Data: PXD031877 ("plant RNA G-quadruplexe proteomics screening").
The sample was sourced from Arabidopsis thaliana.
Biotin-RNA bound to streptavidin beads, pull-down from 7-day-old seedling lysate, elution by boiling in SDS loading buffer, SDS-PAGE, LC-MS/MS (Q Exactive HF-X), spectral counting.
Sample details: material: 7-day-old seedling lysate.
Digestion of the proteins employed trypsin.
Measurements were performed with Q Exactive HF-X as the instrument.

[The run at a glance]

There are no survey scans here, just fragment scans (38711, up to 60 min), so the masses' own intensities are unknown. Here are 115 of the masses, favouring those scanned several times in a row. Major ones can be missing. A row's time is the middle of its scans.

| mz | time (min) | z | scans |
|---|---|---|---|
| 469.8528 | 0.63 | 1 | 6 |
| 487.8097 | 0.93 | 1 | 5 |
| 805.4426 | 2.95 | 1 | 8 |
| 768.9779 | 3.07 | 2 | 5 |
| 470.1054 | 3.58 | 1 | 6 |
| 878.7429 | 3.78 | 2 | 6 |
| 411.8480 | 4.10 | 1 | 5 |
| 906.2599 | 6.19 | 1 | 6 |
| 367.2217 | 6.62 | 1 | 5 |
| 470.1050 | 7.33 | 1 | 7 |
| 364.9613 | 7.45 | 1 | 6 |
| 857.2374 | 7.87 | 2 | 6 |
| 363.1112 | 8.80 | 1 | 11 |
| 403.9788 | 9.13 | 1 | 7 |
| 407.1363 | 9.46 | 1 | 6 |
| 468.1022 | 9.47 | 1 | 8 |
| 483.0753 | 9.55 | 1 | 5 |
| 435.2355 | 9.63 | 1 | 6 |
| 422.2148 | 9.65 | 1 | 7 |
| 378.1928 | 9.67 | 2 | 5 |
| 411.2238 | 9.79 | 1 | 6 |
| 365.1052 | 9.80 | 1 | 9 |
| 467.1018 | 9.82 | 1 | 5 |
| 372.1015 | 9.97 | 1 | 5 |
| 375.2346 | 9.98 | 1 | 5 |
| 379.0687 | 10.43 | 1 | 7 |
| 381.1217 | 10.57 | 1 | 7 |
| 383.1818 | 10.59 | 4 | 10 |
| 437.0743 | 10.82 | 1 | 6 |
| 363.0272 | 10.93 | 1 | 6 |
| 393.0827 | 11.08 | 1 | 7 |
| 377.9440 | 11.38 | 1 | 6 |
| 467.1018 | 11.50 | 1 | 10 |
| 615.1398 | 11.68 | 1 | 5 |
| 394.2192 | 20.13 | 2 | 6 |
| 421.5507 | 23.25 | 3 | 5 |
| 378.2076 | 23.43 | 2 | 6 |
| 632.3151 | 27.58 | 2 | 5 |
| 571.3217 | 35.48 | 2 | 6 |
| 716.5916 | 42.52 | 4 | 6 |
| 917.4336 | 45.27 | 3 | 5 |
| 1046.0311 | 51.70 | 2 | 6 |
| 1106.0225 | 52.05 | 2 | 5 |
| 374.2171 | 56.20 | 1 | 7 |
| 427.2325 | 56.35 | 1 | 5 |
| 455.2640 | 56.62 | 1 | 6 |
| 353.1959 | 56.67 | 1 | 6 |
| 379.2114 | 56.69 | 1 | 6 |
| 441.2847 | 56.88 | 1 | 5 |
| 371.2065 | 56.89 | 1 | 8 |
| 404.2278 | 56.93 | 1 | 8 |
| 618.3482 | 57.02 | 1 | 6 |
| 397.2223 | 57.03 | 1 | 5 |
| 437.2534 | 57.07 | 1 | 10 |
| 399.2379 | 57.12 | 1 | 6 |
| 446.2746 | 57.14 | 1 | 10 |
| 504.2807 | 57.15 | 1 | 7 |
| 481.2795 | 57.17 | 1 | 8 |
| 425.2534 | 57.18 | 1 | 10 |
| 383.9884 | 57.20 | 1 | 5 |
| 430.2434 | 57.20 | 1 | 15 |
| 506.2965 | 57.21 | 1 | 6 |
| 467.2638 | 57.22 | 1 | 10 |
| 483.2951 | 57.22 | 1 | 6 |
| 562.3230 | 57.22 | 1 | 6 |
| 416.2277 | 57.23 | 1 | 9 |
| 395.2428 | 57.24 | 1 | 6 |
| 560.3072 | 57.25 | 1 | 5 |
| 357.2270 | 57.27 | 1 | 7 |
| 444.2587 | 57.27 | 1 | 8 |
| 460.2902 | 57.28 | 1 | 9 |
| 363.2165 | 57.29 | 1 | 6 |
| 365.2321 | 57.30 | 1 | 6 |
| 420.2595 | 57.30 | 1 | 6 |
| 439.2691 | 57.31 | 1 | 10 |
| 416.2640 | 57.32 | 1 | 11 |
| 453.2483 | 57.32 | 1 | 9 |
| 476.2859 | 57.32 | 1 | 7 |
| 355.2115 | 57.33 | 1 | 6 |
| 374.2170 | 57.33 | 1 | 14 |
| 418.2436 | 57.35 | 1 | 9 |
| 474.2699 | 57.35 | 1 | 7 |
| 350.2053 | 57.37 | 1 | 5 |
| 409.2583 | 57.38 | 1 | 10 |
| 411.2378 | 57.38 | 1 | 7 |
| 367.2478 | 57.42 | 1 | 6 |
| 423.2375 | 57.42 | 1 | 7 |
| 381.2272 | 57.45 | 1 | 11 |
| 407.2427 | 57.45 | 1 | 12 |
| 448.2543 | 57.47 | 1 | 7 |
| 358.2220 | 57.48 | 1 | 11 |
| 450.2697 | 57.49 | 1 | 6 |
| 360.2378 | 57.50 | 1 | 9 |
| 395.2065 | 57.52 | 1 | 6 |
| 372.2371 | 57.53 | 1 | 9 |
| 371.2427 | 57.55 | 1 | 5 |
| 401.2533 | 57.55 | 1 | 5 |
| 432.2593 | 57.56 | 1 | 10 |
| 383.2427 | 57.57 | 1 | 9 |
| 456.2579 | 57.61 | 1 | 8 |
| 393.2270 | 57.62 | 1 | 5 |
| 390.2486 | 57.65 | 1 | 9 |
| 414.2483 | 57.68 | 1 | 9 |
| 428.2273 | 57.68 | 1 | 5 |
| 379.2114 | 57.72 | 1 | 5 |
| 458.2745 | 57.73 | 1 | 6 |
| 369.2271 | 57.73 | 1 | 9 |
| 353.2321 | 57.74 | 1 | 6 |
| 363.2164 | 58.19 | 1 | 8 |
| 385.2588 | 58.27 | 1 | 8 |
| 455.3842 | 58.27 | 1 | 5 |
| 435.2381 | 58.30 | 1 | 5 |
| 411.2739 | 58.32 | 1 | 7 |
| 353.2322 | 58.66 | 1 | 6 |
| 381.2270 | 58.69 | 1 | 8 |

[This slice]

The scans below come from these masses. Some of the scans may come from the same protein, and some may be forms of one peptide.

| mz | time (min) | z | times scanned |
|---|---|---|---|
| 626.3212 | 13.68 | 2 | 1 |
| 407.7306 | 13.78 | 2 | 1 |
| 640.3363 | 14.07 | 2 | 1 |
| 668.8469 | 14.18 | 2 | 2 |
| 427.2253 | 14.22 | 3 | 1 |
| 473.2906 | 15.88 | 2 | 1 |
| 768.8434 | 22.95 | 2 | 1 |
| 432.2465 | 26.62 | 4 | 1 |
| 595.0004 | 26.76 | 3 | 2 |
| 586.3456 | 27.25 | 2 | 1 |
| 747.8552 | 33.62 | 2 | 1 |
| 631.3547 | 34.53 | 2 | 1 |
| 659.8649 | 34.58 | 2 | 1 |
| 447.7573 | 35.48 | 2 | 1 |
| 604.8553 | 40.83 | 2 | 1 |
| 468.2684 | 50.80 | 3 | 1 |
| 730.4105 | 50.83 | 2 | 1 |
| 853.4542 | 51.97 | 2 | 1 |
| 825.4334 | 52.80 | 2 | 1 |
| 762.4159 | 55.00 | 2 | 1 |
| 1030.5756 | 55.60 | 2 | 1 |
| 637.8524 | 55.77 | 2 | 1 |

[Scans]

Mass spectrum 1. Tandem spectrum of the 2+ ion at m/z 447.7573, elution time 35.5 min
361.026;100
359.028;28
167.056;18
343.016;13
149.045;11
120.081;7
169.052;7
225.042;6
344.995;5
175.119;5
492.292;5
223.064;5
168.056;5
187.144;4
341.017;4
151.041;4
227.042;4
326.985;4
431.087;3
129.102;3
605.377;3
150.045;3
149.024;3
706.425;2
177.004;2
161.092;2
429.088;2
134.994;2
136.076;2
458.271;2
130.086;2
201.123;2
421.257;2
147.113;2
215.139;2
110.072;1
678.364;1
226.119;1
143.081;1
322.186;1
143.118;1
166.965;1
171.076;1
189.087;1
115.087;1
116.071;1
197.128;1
Suggested sequence: TSTLAVFR (confidence 90%)
Protein: Subtilisin-like protease SBT4.14 (SBT4.14, Q9LLL8)
Ions assigned: y1 at 175.119, y2 at 322.186, y3 at 421.257, y4 at 492.292, y5 at 605.377, y6 at 706.425, b2 at 189.087, b2-H2O at 171.076, a2 at 161.092, immonium F at 120.081

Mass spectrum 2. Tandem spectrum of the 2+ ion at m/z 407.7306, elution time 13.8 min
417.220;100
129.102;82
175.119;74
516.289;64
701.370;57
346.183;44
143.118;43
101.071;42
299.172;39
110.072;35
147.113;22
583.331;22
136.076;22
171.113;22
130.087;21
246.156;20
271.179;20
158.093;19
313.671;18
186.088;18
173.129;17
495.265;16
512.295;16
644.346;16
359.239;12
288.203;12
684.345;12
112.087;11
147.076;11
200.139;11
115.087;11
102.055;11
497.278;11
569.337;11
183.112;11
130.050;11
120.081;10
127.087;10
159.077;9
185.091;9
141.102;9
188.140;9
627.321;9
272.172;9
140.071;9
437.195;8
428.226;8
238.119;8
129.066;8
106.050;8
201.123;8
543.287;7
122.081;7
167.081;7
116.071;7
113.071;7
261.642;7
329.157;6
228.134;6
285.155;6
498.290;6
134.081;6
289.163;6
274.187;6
Suggested sequence: LGQQVNR (confidence 90%)
Protein: Nuclear transcription factor Y subunit A-3 (NFYA3, Q93ZH2)
Ions assigned: y1 at 175.119, y2 at 289.163, y4 at 516.289, y5 at 644.346, y6 at 701.370, b2 at 171.113, b3 at 299.172, y1-NH3 at 158.093, y5-NH3 at 627.321, y6-NH3 at 684.345, a2 at 143.118, a3 at 271.179, immonium Q at 101.071, immonium R-NH3 at 112.087

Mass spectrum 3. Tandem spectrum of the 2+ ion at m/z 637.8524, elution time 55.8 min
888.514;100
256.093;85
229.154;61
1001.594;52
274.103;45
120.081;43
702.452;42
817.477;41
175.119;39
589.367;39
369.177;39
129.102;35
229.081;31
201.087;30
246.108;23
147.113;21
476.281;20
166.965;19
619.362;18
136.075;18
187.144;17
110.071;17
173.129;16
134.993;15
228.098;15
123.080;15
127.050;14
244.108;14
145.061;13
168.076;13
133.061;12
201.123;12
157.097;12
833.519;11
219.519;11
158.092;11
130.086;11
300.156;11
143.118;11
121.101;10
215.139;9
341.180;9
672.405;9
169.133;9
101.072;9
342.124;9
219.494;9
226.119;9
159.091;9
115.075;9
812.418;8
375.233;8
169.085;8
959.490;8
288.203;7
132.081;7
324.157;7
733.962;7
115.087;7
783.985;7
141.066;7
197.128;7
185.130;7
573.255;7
Suggested sequence: [Carbamidomethyl]-DTIADIITSIR (confidence 65%); alternatively D[Carbamidomethyl]TIADIITSIR (confidence 5%)
Same sequence; the site is what is uncertain.
Protein: Small ribosomal subunit protein uS8c (rps8, P56801), if the peptide is right
Ions assigned (best match): y1 at 175.119, y2 at 288.203, y3 at 375.233, y4 at 476.281, y5 at 589.367, y6 at 702.452, y7 at 817.477, y8 at 888.514, y9 at 1001.594, b2 at 274.103, b5 at 573.255, y1-NH3 at 158.092, b2-H2O at 256.093, b3-H2O at 369.177, a1 at 145.061, a2 at 246.108, internal SI-CO at 173.129, internal IA at 185.130, internal TI-CO at 187.144, internal TI-H2O at 197.128, internal SI at 201.123, internal TI at 215.139, internal IAD at 300.156

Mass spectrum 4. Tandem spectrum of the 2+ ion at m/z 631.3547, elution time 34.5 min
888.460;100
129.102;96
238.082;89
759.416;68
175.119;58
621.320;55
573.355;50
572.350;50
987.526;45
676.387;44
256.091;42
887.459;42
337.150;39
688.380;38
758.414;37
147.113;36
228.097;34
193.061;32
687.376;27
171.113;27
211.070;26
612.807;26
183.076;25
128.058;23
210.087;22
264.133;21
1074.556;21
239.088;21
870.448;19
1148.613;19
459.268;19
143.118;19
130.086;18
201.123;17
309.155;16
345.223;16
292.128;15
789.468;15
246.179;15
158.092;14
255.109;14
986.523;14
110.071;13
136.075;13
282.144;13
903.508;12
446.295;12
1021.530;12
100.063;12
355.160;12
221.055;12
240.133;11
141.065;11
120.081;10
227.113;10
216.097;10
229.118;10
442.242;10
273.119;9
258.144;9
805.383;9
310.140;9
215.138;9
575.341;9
Suggested sequence: IGSTNITESIVK (confidence 99%)
Protein: Small ribosomal subunit protein uS8c (rps8, P56801)
Ions assigned: y1 at 147.113, y2 at 246.179, y4 at 446.295, y5 at 575.341, y6 at 676.387, y7 at 789.468, y8 at 903.508, y11 at 1148.613, b2 at 171.113, b3 at 258.144, b7 at 687.376, y1-H2O at 129.102, y1-NH3 at 130.086, y9-NH3 at 987.526, y10-NH3 at 1074.556, b3-H2O at 240.133, a2 at 143.118

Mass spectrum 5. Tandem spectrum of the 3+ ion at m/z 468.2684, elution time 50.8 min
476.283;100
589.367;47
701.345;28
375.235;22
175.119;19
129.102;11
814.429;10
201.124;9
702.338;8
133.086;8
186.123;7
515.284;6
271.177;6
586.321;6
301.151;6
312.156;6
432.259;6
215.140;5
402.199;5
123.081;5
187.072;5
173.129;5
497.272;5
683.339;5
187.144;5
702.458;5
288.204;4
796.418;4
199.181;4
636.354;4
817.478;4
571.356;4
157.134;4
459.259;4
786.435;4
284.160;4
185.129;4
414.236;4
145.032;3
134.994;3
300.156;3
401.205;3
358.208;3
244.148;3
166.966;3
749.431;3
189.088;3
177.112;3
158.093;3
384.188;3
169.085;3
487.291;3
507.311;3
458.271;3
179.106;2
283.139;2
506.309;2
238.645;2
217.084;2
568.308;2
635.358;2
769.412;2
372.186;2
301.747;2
Suggested sequence: GKDTIADIITSIR (confidence 99%)
Protein: Small ribosomal subunit protein uS8c (rps8, P56801)
Ions assigned: y1 at 175.119, y2 at 288.204, y3 at 375.235, y4 at 476.283, y4++ at 238.645, y5 at 589.367, y6 at 702.458, y7 at 817.478, b2 at 186.123, b3 at 301.151, b4 at 402.199, b5 at 515.284, b6 at 586.321, b7 at 701.345, b8 at 814.429, y1-NH3 at 158.093, y2-NH3 at 271.177, y3-NH3 at 358.208, y4-H2O at 458.271, y4-NH3 at 459.259, y5-H2O at 571.356, b3-H2O at 283.139, b4-H2O at 384.188, b5-H2O at 497.272, b6-H2O at 568.308, b7-H2O at 683.339, b8-H2O at 796.418, a5 at 487.291, a8 at 786.435, internal IA-CO at 157.134, internal SI-CO at 173.129, internal IA at 185.129, internal AD at 187.072, internal TI-CO at 187.144, internal TS at 189.088, internal SI at 201.124, internal TI at 215.140, internal DT at 217.084, internal IAD at 300.156, internal DTIA at 401.205

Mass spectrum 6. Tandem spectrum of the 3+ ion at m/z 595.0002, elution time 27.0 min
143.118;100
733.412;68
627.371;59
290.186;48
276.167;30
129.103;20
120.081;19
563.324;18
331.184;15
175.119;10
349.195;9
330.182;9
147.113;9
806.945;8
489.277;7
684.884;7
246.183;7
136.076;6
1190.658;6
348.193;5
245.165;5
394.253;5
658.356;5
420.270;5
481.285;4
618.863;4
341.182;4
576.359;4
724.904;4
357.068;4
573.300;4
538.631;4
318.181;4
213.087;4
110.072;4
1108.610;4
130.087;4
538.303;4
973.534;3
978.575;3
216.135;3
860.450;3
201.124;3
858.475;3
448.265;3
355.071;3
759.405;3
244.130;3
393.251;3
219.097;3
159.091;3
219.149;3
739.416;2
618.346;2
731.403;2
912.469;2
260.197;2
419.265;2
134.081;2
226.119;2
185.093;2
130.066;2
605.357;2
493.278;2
Suggested sequence: [Carbamidomethyl]-IFPDKPVTVRPAETR (confidence 80%)
Protein: Large ribosomal subunit protein uL16c (rpl16, P56793), if the peptide is right
Ions assigned: y1 at 175.119, y2 at 276.167, y5 at 573.300, y10++ at 563.324, y11++ at 627.371, y12++ at 684.884, y13++ at 733.412, y13+++ at 489.277, y14++ at 806.945, b2 at 318.181, b5 at 658.356, y10-NH3 at 1108.610, y11-NH3++ at 618.863, y13-NH3++ at 724.904, a1 at 143.118, a2 at 290.186, internal PD-CO at 185.093, internal VT at 201.124, internal PD at 213.087, internal DK-CO at 216.135, internal DK at 244.130, internal PDK at 341.182, immonium F at 120.081

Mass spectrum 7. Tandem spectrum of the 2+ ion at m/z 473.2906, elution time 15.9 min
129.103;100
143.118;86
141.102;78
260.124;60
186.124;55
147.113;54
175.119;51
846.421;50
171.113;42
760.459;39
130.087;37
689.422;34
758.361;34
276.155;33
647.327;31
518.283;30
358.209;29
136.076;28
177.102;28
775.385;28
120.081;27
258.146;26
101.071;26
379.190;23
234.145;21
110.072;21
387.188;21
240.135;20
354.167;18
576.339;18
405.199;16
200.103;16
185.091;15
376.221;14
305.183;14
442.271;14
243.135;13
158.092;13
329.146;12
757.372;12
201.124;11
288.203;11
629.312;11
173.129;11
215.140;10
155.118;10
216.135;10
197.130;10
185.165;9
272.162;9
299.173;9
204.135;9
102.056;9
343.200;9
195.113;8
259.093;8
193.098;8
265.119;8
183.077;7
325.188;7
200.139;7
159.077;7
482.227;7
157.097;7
Suggested sequence: [Carbamidomethyl]-KAISIAASK (confidence 75%); alternatively K[Carbamidomethyl]AISIAASK (confidence 10%)
Same sequence; the site is what is uncertain.
Protein: Large ribosomal subunit protein uL16c (rpl16, P56793)
Ions assigned (best match): y1 at 147.113, y2 at 234.145, y3 at 305.183, y4 at 376.221, y6 at 576.339, y7 at 689.422, y8 at 760.459, b1 at 186.124, y1-H2O at 129.103, y1-NH3 at 130.087, y2-H2O at 216.135, y4-H2O at 358.209, b2-NH3 at 240.135, internal AIS at 272.162, internal SIAA at 343.200

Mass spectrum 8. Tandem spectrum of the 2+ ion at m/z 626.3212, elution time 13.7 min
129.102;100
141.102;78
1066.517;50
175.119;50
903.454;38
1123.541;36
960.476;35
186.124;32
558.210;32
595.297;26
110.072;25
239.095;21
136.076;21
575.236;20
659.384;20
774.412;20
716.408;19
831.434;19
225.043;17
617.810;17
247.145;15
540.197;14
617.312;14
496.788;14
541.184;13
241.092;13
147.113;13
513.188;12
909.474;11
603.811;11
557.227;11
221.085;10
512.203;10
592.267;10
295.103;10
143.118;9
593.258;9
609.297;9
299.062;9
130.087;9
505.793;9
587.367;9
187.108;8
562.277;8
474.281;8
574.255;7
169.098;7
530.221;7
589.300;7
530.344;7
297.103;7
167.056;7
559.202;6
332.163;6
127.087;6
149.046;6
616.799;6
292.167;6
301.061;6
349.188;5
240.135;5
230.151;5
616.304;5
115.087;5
Suggested sequence: K[Carbamidomethyl]YEDEINKR (confidence 30%); alternatively [Carbamidomethyl]-KYEDEINKR (confidence 25%); alternatively KYE[Carbamidomethyl]DEINKR (confidence 5%)
Same sequence; the site is what is uncertain.
Ions assigned (best match): y1 at 175.119, y4 at 530.344, y5 at 659.384, y6 at 774.412, y7 at 903.454, y8 at 1066.517, b2 at 349.188, b4 at 593.258, b2-NH3 at 332.163, p-H2O++ at 617.312, p-NH3++ at 617.810, immonium Y at 136.076

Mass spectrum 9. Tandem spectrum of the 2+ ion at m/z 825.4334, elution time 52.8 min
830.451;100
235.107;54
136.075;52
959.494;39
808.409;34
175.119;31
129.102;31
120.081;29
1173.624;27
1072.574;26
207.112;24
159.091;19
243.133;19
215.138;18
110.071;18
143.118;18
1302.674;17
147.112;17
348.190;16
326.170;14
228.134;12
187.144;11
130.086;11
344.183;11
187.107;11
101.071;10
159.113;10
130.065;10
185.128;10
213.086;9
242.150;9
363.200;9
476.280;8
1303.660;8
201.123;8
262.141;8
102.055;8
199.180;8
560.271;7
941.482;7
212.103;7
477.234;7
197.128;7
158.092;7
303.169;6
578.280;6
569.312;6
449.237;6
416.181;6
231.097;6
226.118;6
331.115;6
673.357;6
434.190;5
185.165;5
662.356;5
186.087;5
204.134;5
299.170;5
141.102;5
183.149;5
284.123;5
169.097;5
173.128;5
Suggested sequence: YALQ[Deamidated]TLEPAWITSR (confidence 99%)
Protein: Large ribosomal subunit protein uL16c (rpl16, P56793) (or a close relative)
Ions assigned: y1 at 175.119, y3 at 363.200, y4 at 476.280, y5 at 662.356, y7 at 830.451, y8 at 959.494, y9 at 1072.574, y10 at 1173.624, y11 at 1302.674, b2 at 235.107, b3 at 348.190, b4 at 477.234, b5 at 578.280, y1-NH3 at 158.092, y8-H2O at 941.482, b5-H2O at 560.271, b6-H2O at 673.357, a2 at 207.112, a4 at 449.237, internal PA-CO at 141.102, internal PA at 169.097, internal AL at 185.128, internal TL-CO at 187.144, internal TL-H2O at 197.128, internal Q[Deamidated]T-H2O at 213.086, internal TL at 215.138, internal Q[Deamidated]T at 231.097, internal LQ[Deamidated] at 243.133, internal LQ[Deamidated]T-H2O at 326.170, internal LQ[Deamidated]T at 344.183, immonium E at 102.055, immonium Y at 136.075, immonium W at 159.091

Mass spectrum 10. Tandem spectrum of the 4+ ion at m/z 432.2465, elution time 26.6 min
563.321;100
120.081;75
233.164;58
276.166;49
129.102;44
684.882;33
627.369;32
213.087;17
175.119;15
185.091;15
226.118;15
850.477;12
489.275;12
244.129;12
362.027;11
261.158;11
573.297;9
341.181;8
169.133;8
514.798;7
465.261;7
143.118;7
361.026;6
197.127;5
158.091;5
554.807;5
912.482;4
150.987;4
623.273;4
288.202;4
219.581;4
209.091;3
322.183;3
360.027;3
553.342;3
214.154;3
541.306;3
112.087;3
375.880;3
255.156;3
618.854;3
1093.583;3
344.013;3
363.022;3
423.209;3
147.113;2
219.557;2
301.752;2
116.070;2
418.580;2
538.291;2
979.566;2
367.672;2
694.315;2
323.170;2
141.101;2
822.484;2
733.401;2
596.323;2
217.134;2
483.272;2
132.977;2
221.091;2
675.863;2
Suggested sequence: IFPDKPVTVRPAETR (confidence 99%)
Protein: Large ribosomal subunit protein uL16c (rpl16, P56793)
Ions assigned: y1 at 175.119, y2 at 276.166, y5 at 573.297, y8++ at 465.261, y9++ at 514.798, y10++ at 563.321, y10+++ at 375.880, y11++ at 627.369, y11+++ at 418.580, y12++ at 684.882, y13++ at 733.401, y13+++ at 489.275, y14+++ at 538.291, b2 at 261.158, y1-NH3 at 158.091, y8-NH3 at 912.482, y10-NH3++ at 554.807, y11-NH3++ at 618.854, b6-NH3++ at 341.181, b9-H2O at 979.566, a2 at 233.164, internal PV-CO at 169.133, internal PD-CO at 185.091, internal PV at 197.127, internal PD at 213.087, internal DK at 244.129, internal PVTVR at 553.342, immonium R-NH3 at 112.087, immonium F at 120.081

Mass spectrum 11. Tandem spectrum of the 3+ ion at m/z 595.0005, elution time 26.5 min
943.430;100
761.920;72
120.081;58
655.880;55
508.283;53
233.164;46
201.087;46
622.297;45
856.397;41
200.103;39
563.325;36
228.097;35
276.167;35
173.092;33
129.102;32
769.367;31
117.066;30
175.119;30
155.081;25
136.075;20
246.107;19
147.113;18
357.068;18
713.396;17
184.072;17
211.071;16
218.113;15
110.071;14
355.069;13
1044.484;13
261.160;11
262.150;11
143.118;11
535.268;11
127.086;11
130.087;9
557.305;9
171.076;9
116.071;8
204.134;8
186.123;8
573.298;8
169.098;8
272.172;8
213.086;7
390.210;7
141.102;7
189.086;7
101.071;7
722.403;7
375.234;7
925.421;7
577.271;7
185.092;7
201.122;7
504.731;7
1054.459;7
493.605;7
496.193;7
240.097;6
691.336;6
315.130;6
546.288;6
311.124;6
Relative to scan 10, this peptide measures about 57.02 Da heavier. The peaks in common include scan 10's b2, y1, y2, y5 and y10++. Moved by the same mass, divided by the ion's charge: that scan's y11++ to 655.880, y12++ to 713.396, y13++ to 761.920, y13+++ to 508.283, y14+++ to 557.305.
Suggested sequence: IFPDK[Carbamidomethyl]PVTVRPAETR (confidence 75%)
Protein: Large ribosomal subunit protein uL16c (rpl16, P56793), if the peptide is right
Ions assigned: y1 at 175.119, y2 at 276.167, y5 at 573.298, y10++ at 563.325, y11++ at 655.880, y12++ at 713.396, y13++ at 761.920, y13+++ at 508.283, y14+++ at 557.305, b2 at 261.160, a2 at 233.164, immonium F at 120.081

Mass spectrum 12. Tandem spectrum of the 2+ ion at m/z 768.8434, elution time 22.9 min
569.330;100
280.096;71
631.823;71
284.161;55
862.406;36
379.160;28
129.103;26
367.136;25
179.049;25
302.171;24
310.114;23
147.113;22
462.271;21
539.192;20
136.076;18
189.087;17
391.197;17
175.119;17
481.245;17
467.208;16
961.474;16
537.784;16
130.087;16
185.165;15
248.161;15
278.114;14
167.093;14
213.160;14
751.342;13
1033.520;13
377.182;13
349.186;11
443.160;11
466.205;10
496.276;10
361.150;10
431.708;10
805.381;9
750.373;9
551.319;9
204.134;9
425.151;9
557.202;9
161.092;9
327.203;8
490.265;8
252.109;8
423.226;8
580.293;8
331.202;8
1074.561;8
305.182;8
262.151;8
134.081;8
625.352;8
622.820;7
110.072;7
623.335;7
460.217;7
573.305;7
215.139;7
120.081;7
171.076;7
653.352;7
Suggested sequence: not identified

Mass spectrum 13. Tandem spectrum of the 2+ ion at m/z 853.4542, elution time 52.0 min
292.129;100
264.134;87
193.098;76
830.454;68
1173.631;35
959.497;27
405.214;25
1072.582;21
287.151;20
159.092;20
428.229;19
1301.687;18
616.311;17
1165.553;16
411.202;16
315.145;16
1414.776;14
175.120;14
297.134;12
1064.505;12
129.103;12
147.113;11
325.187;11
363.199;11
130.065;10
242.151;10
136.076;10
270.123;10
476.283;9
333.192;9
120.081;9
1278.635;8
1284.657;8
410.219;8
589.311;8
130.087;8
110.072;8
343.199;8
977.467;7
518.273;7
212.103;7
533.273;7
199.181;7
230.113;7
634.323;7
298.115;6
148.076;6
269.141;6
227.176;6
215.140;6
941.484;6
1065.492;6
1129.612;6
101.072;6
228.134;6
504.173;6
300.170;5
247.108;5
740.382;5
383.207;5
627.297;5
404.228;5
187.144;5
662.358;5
Suggested sequence: [Carbamidomethyl]-YALQTLEPAWITSR (confidence 35%)
Protein: Large ribosomal subunit protein uL16c (rpl16, P56793) (or a close relative), if the peptide is right
Ions assigned: y1 at 175.120, y3 at 363.199, y4 at 476.283, y5 at 662.358, y7 at 830.454, y8 at 959.497, y9 at 1072.582, y10 at 1173.631, y11 at 1301.687, y12 at 1414.776, b2 at 292.129, b3 at 405.214, b4 at 533.273, b5 at 634.323, y8-H2O at 941.484, y11-NH3 at 1284.657, b5-H2O at 616.311, a1 at 193.098, a2 at 264.134, internal TL-CO at 187.144, internal QT-H2O at 212.103, internal TL at 215.140, internal QT at 230.113, internal LQ at 242.151, internal WI at 300.170, internal LQT-H2O at 325.187, internal LQT at 343.199, immonium Q at 101.072, immonium Y at 136.076, immonium W at 159.092

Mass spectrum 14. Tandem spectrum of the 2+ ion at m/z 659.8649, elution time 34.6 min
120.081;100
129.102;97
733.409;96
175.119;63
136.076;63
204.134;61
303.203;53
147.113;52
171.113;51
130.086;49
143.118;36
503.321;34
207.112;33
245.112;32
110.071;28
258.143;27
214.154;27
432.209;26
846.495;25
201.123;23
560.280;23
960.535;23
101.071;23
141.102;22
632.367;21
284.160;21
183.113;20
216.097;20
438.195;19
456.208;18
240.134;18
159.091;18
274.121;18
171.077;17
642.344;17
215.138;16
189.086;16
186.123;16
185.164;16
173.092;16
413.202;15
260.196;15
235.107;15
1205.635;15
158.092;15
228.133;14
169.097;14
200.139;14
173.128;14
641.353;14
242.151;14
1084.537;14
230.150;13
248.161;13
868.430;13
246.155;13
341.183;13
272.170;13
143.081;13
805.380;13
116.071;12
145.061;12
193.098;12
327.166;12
Suggested sequence: no reliable match

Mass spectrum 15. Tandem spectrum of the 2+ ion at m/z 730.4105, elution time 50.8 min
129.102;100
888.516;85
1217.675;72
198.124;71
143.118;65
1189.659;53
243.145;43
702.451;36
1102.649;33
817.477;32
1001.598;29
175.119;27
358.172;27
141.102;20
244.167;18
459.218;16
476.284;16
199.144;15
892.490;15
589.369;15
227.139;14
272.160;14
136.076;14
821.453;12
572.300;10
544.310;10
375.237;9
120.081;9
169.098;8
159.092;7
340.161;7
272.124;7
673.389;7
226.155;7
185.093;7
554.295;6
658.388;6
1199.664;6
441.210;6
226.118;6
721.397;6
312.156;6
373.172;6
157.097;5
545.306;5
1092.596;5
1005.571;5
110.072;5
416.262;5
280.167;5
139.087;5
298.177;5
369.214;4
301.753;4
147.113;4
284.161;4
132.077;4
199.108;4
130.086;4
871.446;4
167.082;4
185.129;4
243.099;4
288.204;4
Against scan 5, this peptide measures about 57.02 Da heavier. The peaks in common include that scan's y1, y2, y3, y4, y5, y6 and y7. Shifted by that mass: scan 5's b2 to 243.145, b3 to 358.172, b4 to 459.218, b5 to 572.300, b8 to 871.446.
Suggested sequence: [Carbamidomethyl]-GKDTIADIITSIR (confidence 85%)
Protein: Small ribosomal subunit protein uS8c (rps8, P56801)
Ions assigned: y1 at 175.119, y2 at 288.204, y3 at 375.237, y4 at 476.284, y5 at 589.369, y6 at 702.451, y7 at 817.477, y8 at 888.516, y9 at 1001.598, y10 at 1102.649, y11 at 1217.675, y12++ at 673.389, b2 at 243.145, b3 at 358.172, b4 at 459.218, b5 at 572.300, b8 at 871.446, y11-H2O at 1199.664, b2-NH3 at 226.118, b3-H2O at 340.161, b4-H2O at 441.210, b5-H2O at 554.295, a5 at 544.310, p-H2O++ at 721.397, internal IA at 185.129

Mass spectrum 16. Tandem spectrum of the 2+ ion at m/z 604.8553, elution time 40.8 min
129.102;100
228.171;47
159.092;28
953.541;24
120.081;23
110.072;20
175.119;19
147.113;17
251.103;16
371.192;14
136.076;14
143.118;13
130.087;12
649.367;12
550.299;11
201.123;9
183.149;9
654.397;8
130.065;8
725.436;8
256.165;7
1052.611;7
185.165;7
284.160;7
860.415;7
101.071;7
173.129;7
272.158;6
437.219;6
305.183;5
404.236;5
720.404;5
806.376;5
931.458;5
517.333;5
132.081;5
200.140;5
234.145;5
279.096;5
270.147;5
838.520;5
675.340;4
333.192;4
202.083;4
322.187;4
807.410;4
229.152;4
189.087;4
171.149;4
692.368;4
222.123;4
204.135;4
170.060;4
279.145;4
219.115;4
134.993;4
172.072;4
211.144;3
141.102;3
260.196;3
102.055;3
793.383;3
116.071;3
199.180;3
Suggested sequence: [Carbamidomethyl]-VVDLAHLVASK (confidence 90%)
Protein: Glyceraldehyde-3-phosphate dehydrogenase GAPB, chloroplastic (GAPB, P25857)
Ions assigned: y1 at 147.113, y2 at 234.145, y3 at 305.183, y5 at 517.333, y6 at 654.397, y7 at 725.436, y8 at 838.520, y9 at 953.541, y10 at 1052.611, b2 at 256.165, b3 at 371.192, b6 at 692.368, y1-NH3 at 130.087, a1 at 129.102, a2 at 228.171, internal LAH at 322.187, immonium H at 110.072

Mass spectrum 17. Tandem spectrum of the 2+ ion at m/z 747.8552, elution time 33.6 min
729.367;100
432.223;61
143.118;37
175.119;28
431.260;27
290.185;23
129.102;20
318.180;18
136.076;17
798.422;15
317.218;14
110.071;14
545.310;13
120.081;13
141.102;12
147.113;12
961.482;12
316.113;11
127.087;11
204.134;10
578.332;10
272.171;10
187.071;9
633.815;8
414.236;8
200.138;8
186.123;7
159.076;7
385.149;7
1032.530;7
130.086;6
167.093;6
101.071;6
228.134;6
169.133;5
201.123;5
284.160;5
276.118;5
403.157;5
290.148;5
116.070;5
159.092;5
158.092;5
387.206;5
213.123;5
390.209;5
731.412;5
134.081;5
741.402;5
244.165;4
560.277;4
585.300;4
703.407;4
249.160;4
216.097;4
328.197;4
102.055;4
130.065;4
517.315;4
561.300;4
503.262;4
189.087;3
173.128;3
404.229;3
Suggested sequence: DAEFAYGGGQINPR (confidence 99%)
Protein: Subtilisin-like protease SBT4.14 (SBT4.14, Q9LLL8)
Ions assigned: y1 at 175.119, y2 at 272.171, y7 at 741.402, y8 at 798.422, y9 at 961.482, y10 at 1032.530, b2 at 187.071, b3 at 316.113, y1-NH3 at 158.092, a2 at 159.076, immonium Q at 101.071, immonium E at 102.055, immonium F at 120.081, immonium Y at 136.076

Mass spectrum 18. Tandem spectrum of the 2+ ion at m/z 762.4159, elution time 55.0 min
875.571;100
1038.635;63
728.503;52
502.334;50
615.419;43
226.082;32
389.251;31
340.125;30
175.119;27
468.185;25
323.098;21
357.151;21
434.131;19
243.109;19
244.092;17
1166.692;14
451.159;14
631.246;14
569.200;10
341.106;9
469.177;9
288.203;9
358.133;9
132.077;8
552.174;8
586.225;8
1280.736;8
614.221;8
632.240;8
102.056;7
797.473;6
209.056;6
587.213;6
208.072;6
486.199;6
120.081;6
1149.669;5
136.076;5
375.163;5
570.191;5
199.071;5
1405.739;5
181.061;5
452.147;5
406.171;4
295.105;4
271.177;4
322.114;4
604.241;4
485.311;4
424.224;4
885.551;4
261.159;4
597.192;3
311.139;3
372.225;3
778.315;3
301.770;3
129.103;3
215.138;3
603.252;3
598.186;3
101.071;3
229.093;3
Suggested sequence: ENNQYFLILTLR (confidence 99%)
Protein: Small ribosomal subunit protein uS8c (rps8, P56801)
Ions assigned: y1 at 175.119, y2 at 288.203, y3 at 389.251, y4 at 502.334, y5 at 615.419, y6 at 728.503, y7 at 875.571, y8 at 1038.635, y9 at 1166.692, y10 at 1280.736, b2 at 244.092, b3 at 358.133, b4 at 486.199, y2-NH3 at 271.177, y3-NH3 at 372.225, y4-NH3 at 485.311, y9-NH3 at 1149.669, b2-H2O at 226.082, b3-H2O at 340.125, b3-NH3 at 341.106, b4-H2O at 468.185, b5-H2O at 631.246, b6-H2O at 778.315, a1 at 102.056, internal LT at 215.138, internal NN at 229.093, internal NQ at 243.109, internal FL at 261.159, internal YF at 311.139, internal NNQ at 357.151, internal NQY at 406.171, internal YFL at 424.224, immonium Q at 101.071, immonium F at 120.081, immonium Y at 136.076

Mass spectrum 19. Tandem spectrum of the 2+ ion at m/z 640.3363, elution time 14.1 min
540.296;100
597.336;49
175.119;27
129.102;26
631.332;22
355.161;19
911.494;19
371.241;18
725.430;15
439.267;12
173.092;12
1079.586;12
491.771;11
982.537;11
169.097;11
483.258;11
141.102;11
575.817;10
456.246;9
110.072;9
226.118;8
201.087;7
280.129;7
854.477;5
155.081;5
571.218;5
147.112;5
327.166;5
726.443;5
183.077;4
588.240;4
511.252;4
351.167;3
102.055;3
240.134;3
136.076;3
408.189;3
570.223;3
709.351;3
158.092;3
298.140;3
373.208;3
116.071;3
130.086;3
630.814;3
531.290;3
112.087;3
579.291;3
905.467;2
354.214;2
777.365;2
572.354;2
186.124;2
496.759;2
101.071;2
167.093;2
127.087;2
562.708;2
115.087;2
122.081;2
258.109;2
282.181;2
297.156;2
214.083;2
Suggested sequence: EAPAGEKPEPVR (confidence 99%)
Protein: Small ribosomal subunit protein uS19x (RPS15D, Q9FY64)
Ions assigned: y1 at 175.119, y3 at 371.241, y5 at 597.336, y6 at 725.430, y7 at 854.477, y8 at 911.494, y9 at 982.537, y9++ at 491.771, y10 at 1079.586, y10++ at 540.296, y11++ at 575.817, b2 at 201.087, b3 at 298.140, y1-NH3 at 158.092, y3-NH3 at 354.214, y4-NH3 at 483.258, y10-H2O++ at 531.290, b2-H2O at 183.077, b3-H2O at 280.129, b4-H2O at 351.167, b5-H2O at 408.189, a1 at 102.055, a2 at 173.092, p-H2O++ at 631.332, internal AP-CO at 141.102, internal AP at 169.097, internal PAG at 226.118, internal APA at 240.134, internal AGE at 258.109, internal APAG at 297.156, internal PAGE at 355.161, immonium R-NH3 at 112.087

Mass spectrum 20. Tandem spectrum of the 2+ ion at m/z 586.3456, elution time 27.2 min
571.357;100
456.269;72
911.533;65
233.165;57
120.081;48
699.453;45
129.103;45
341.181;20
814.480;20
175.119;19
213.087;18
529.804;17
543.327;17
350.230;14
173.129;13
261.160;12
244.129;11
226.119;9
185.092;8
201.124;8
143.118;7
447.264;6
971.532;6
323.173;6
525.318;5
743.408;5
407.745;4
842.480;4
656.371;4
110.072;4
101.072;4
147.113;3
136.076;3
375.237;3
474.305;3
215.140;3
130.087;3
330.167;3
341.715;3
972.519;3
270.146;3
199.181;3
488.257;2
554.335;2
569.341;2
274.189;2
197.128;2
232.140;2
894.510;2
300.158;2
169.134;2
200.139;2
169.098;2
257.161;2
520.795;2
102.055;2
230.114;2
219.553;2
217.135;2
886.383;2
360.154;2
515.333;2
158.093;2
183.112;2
Relative to scan 10, the neutral mass is about 554.28 Da lighter. Shared peaks include scan 10's b2 and y1. Shifted by that mass, divided by the ion's charge: that scan's y11++ to 350.230 (y6++ here), y12++ to 407.745 (y7++ here), y13++ to 456.269 (y8++ here).
Suggested sequence: IFPDKPVTVR (confidence 99%)
Protein: Large ribosomal subunit protein uL16c (rpl16, P56793)
Ions assigned: y1 at 175.119, y2 at 274.189, y3 at 375.237, y4 at 474.305, y5 at 571.357, y6 at 699.453, y6++ at 350.230, y7 at 814.480, y7++ at 407.745, y8 at 911.533, y8++ at 456.269, y9++ at 529.804, b2 at 261.160, y1-NH3 at 158.093, y2-NH3 at 257.161, y5-NH3 at 554.335, y6-NH3++ at 341.715, y8-NH3 at 894.510, y8-H2O++ at 447.264, y9-H2O++ at 520.795, b6-NH3++ at 341.181, a2 at 233.165, internal PV-CO at 169.134, internal VT-CO at 173.129, internal VT-H2O at 183.112, internal PD-CO at 185.092, internal PV at 197.128, internal VT at 201.124, internal PD at 213.087, internal DK at 244.129, internal FPD at 360.154, immonium F at 120.081

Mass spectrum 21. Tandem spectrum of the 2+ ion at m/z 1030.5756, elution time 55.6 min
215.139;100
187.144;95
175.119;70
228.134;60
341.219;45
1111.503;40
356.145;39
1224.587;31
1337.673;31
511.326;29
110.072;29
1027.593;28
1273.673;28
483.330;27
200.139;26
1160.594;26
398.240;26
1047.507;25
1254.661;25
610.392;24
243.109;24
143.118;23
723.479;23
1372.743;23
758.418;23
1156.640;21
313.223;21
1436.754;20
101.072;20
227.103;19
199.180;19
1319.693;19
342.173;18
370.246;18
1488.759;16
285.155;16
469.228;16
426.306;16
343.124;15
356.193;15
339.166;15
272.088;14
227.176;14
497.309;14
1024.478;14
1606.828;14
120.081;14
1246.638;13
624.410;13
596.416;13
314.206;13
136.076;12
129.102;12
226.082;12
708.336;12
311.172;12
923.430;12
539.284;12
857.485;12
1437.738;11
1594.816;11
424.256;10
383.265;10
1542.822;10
Suggested sequence: ILGGIGIVILSTSQGIM[Oxidation]TDR (confidence 99%)
Protein: Small ribosomal subunit protein uS8c (rps8, P56801)
Ions assigned: y1 at 175.119, y6 at 708.336, y8 at 923.430, y9 at 1024.478, y10 at 1111.503, y11 at 1224.587, y12 at 1337.673, y13 at 1436.754, y15 at 1606.828, b2 at 227.176, b4 at 341.219, b6 at 511.326, b7 at 624.410, b8 at 723.479, y10-CH4SO at 1047.507, y11-CH4SO at 1160.594, y12-CH4SO at 1273.673, y13-CH4SO at 1372.743, a2 at 199.180, a4 at 313.223, a6 at 483.330, a7 at 596.416, internal LGG at 228.134, internal GGIG at 285.155, internal ILS at 314.206, internal IGIV at 383.265, immonium Q at 101.072

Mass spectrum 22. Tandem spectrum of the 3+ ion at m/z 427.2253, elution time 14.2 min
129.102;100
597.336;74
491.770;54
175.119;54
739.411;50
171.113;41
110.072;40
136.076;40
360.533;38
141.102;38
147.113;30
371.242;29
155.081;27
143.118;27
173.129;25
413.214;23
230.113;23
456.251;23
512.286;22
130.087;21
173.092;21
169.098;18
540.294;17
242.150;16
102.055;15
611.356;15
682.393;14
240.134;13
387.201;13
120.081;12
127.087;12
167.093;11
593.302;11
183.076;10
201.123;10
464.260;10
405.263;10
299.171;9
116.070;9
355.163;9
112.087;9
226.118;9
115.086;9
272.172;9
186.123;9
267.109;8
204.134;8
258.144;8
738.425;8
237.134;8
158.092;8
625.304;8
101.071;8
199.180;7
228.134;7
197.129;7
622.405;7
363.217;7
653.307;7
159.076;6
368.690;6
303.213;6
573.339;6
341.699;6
Same neutral mass as scan 19, at another charge and at about the same time. Recurring here: that scan's y1, y3, y5, y9++ and y10++.
Suggested sequence: EAPAGEKPEPVR (confidence 99%)
Protein: Small ribosomal subunit protein uS19x (RPS15D, Q9FY64)
Ions assigned: y1 at 175.119, y3 at 371.242, y3++ at 186.123, y5 at 597.336, y5++ at 299.171, y6++ at 363.217, y8++ at 456.251, y9++ at 491.770, y10++ at 540.294, y10+++ at 360.533, y1-NH3 at 158.092, b2-H2O at 183.076, a1 at 102.055, a2 at 173.092, internal PAG at 226.118, internal APA at 240.134, internal PAGE at 355.163, immonium R-NH3 at 112.087

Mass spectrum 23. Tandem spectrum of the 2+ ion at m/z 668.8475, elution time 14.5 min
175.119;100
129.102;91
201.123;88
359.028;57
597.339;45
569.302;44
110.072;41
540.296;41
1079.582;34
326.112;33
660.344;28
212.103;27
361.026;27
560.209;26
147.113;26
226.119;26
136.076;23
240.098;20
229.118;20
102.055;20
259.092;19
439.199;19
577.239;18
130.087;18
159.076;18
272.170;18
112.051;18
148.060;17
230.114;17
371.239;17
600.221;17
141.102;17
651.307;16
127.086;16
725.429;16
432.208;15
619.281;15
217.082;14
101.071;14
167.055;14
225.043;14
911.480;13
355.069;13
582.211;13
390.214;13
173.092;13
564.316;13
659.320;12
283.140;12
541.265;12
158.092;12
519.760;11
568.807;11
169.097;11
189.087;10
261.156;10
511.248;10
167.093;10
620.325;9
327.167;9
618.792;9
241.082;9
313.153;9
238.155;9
Suggested sequence: [Carbamidomethyl]-EAPAGEKPEPVR (confidence 35%); alternatively EAPQGEKPEPVR (confidence 20%); alternatively E[Carbamidomethyl]APAGEKPEPVR (confidence 10%)
Protein: Small ribosomal subunit protein uS19x (RPS15D, Q9FY64), if the peptide is right
Ions assigned (best match): y1 at 175.119, y3 at 371.239, y5 at 597.339, y6 at 725.429, y8 at 911.480, y10 at 1079.582, y10++ at 540.296, y1-NH3 at 158.092, b2-H2O at 240.098, a1 at 159.076, a2 at 230.114, a3 at 327.167, internal PAG at 226.119, immonium E at 102.055

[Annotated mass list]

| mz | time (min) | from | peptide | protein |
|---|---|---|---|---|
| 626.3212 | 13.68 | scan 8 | K[Carbamidomethyl]YEDEINKR (only a guess) | - |
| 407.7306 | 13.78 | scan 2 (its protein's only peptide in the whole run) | LGQQVNR | NFYA3 (rests on one peptide) |
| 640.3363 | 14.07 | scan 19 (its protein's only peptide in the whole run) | EAPAGEKPEPVR | RPS15D (rests on one peptide) |
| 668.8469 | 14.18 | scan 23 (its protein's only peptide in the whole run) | [Carbamidomethyl]-EAPAGEKPEPVR (only a guess) | RPS15D, if the peptide is right (rests on one peptide) |
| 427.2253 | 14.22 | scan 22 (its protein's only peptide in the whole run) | EAPAGEKPEPVR | RPS15D (rests on one peptide) |
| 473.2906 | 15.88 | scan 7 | [Carbamidomethyl]-KAISIAASK (site uncertain) | rpl16 |
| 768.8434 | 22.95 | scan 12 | unknown | - |
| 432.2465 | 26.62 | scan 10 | IFPDKPVTVRPAETR | rpl16 |
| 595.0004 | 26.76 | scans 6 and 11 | [Carbamidomethyl]-IFPDKPVTVRPAETR (uncertain) | rpl16, if the peptide is right |
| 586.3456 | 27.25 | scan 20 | IFPDKPVTVR | rpl16 |
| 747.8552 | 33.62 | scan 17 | DAEFAYGGGQINPR | SBT4.14 |
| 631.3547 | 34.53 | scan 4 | IGSTNITESIVK | rps8 |
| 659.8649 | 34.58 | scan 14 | unknown | - |
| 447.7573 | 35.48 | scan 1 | TSTLAVFR | SBT4.14 |
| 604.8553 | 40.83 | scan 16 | [Carbamidomethyl]-VVDLAHLVASK | GAPB |
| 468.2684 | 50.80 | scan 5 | GKDTIADIITSIR | rps8 |
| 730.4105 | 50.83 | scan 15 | [Carbamidomethyl]-GKDTIADIITSIR | rps8 |
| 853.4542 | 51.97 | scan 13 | [Carbamidomethyl]-YALQTLEPAWITSR (only a guess) | rpl16 (or a close relative), if the peptide is right |
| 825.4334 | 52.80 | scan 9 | YALQ[Deamidated]TLEPAWITSR | rpl16 (or a close relative) |
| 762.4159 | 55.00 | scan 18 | ENNQYFLILTLR | rps8 |
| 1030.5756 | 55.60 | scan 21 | ILGGIGIVILSTSQGIM[Oxidation]TDR | rps8 |
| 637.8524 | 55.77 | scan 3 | [Carbamidomethyl]-DTIADIITSIR (uncertain) | rps8, if the peptide is right |

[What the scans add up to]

- Scans 1 and 17: 2 peptides of Subtilisin-like protease SBT4.14 (SBT4.14, Q9LLL8). These scans cover residues 579-592 and 659-666 of its 749 residues.
- Scans 4, 5, 15, 18 and 21: 4 peptides of Small ribosomal subunit protein uS8c (rps8, P56801). These scans cover residues 2-14, 26-37, 53-64 and 99-118 of its 134 residues. Scan 3 may belong here too.
- Scans 7, 9, 10 and 20: 4 peptides of Large ribosomal subunit protein uL16c (rpl16, P56793). These scans cover residues 32-45, 68-82 and 116-124 of its 135 residues. 1 of the peptides could also come from a close relative. Scans 6, 11 and 13 may belong here too.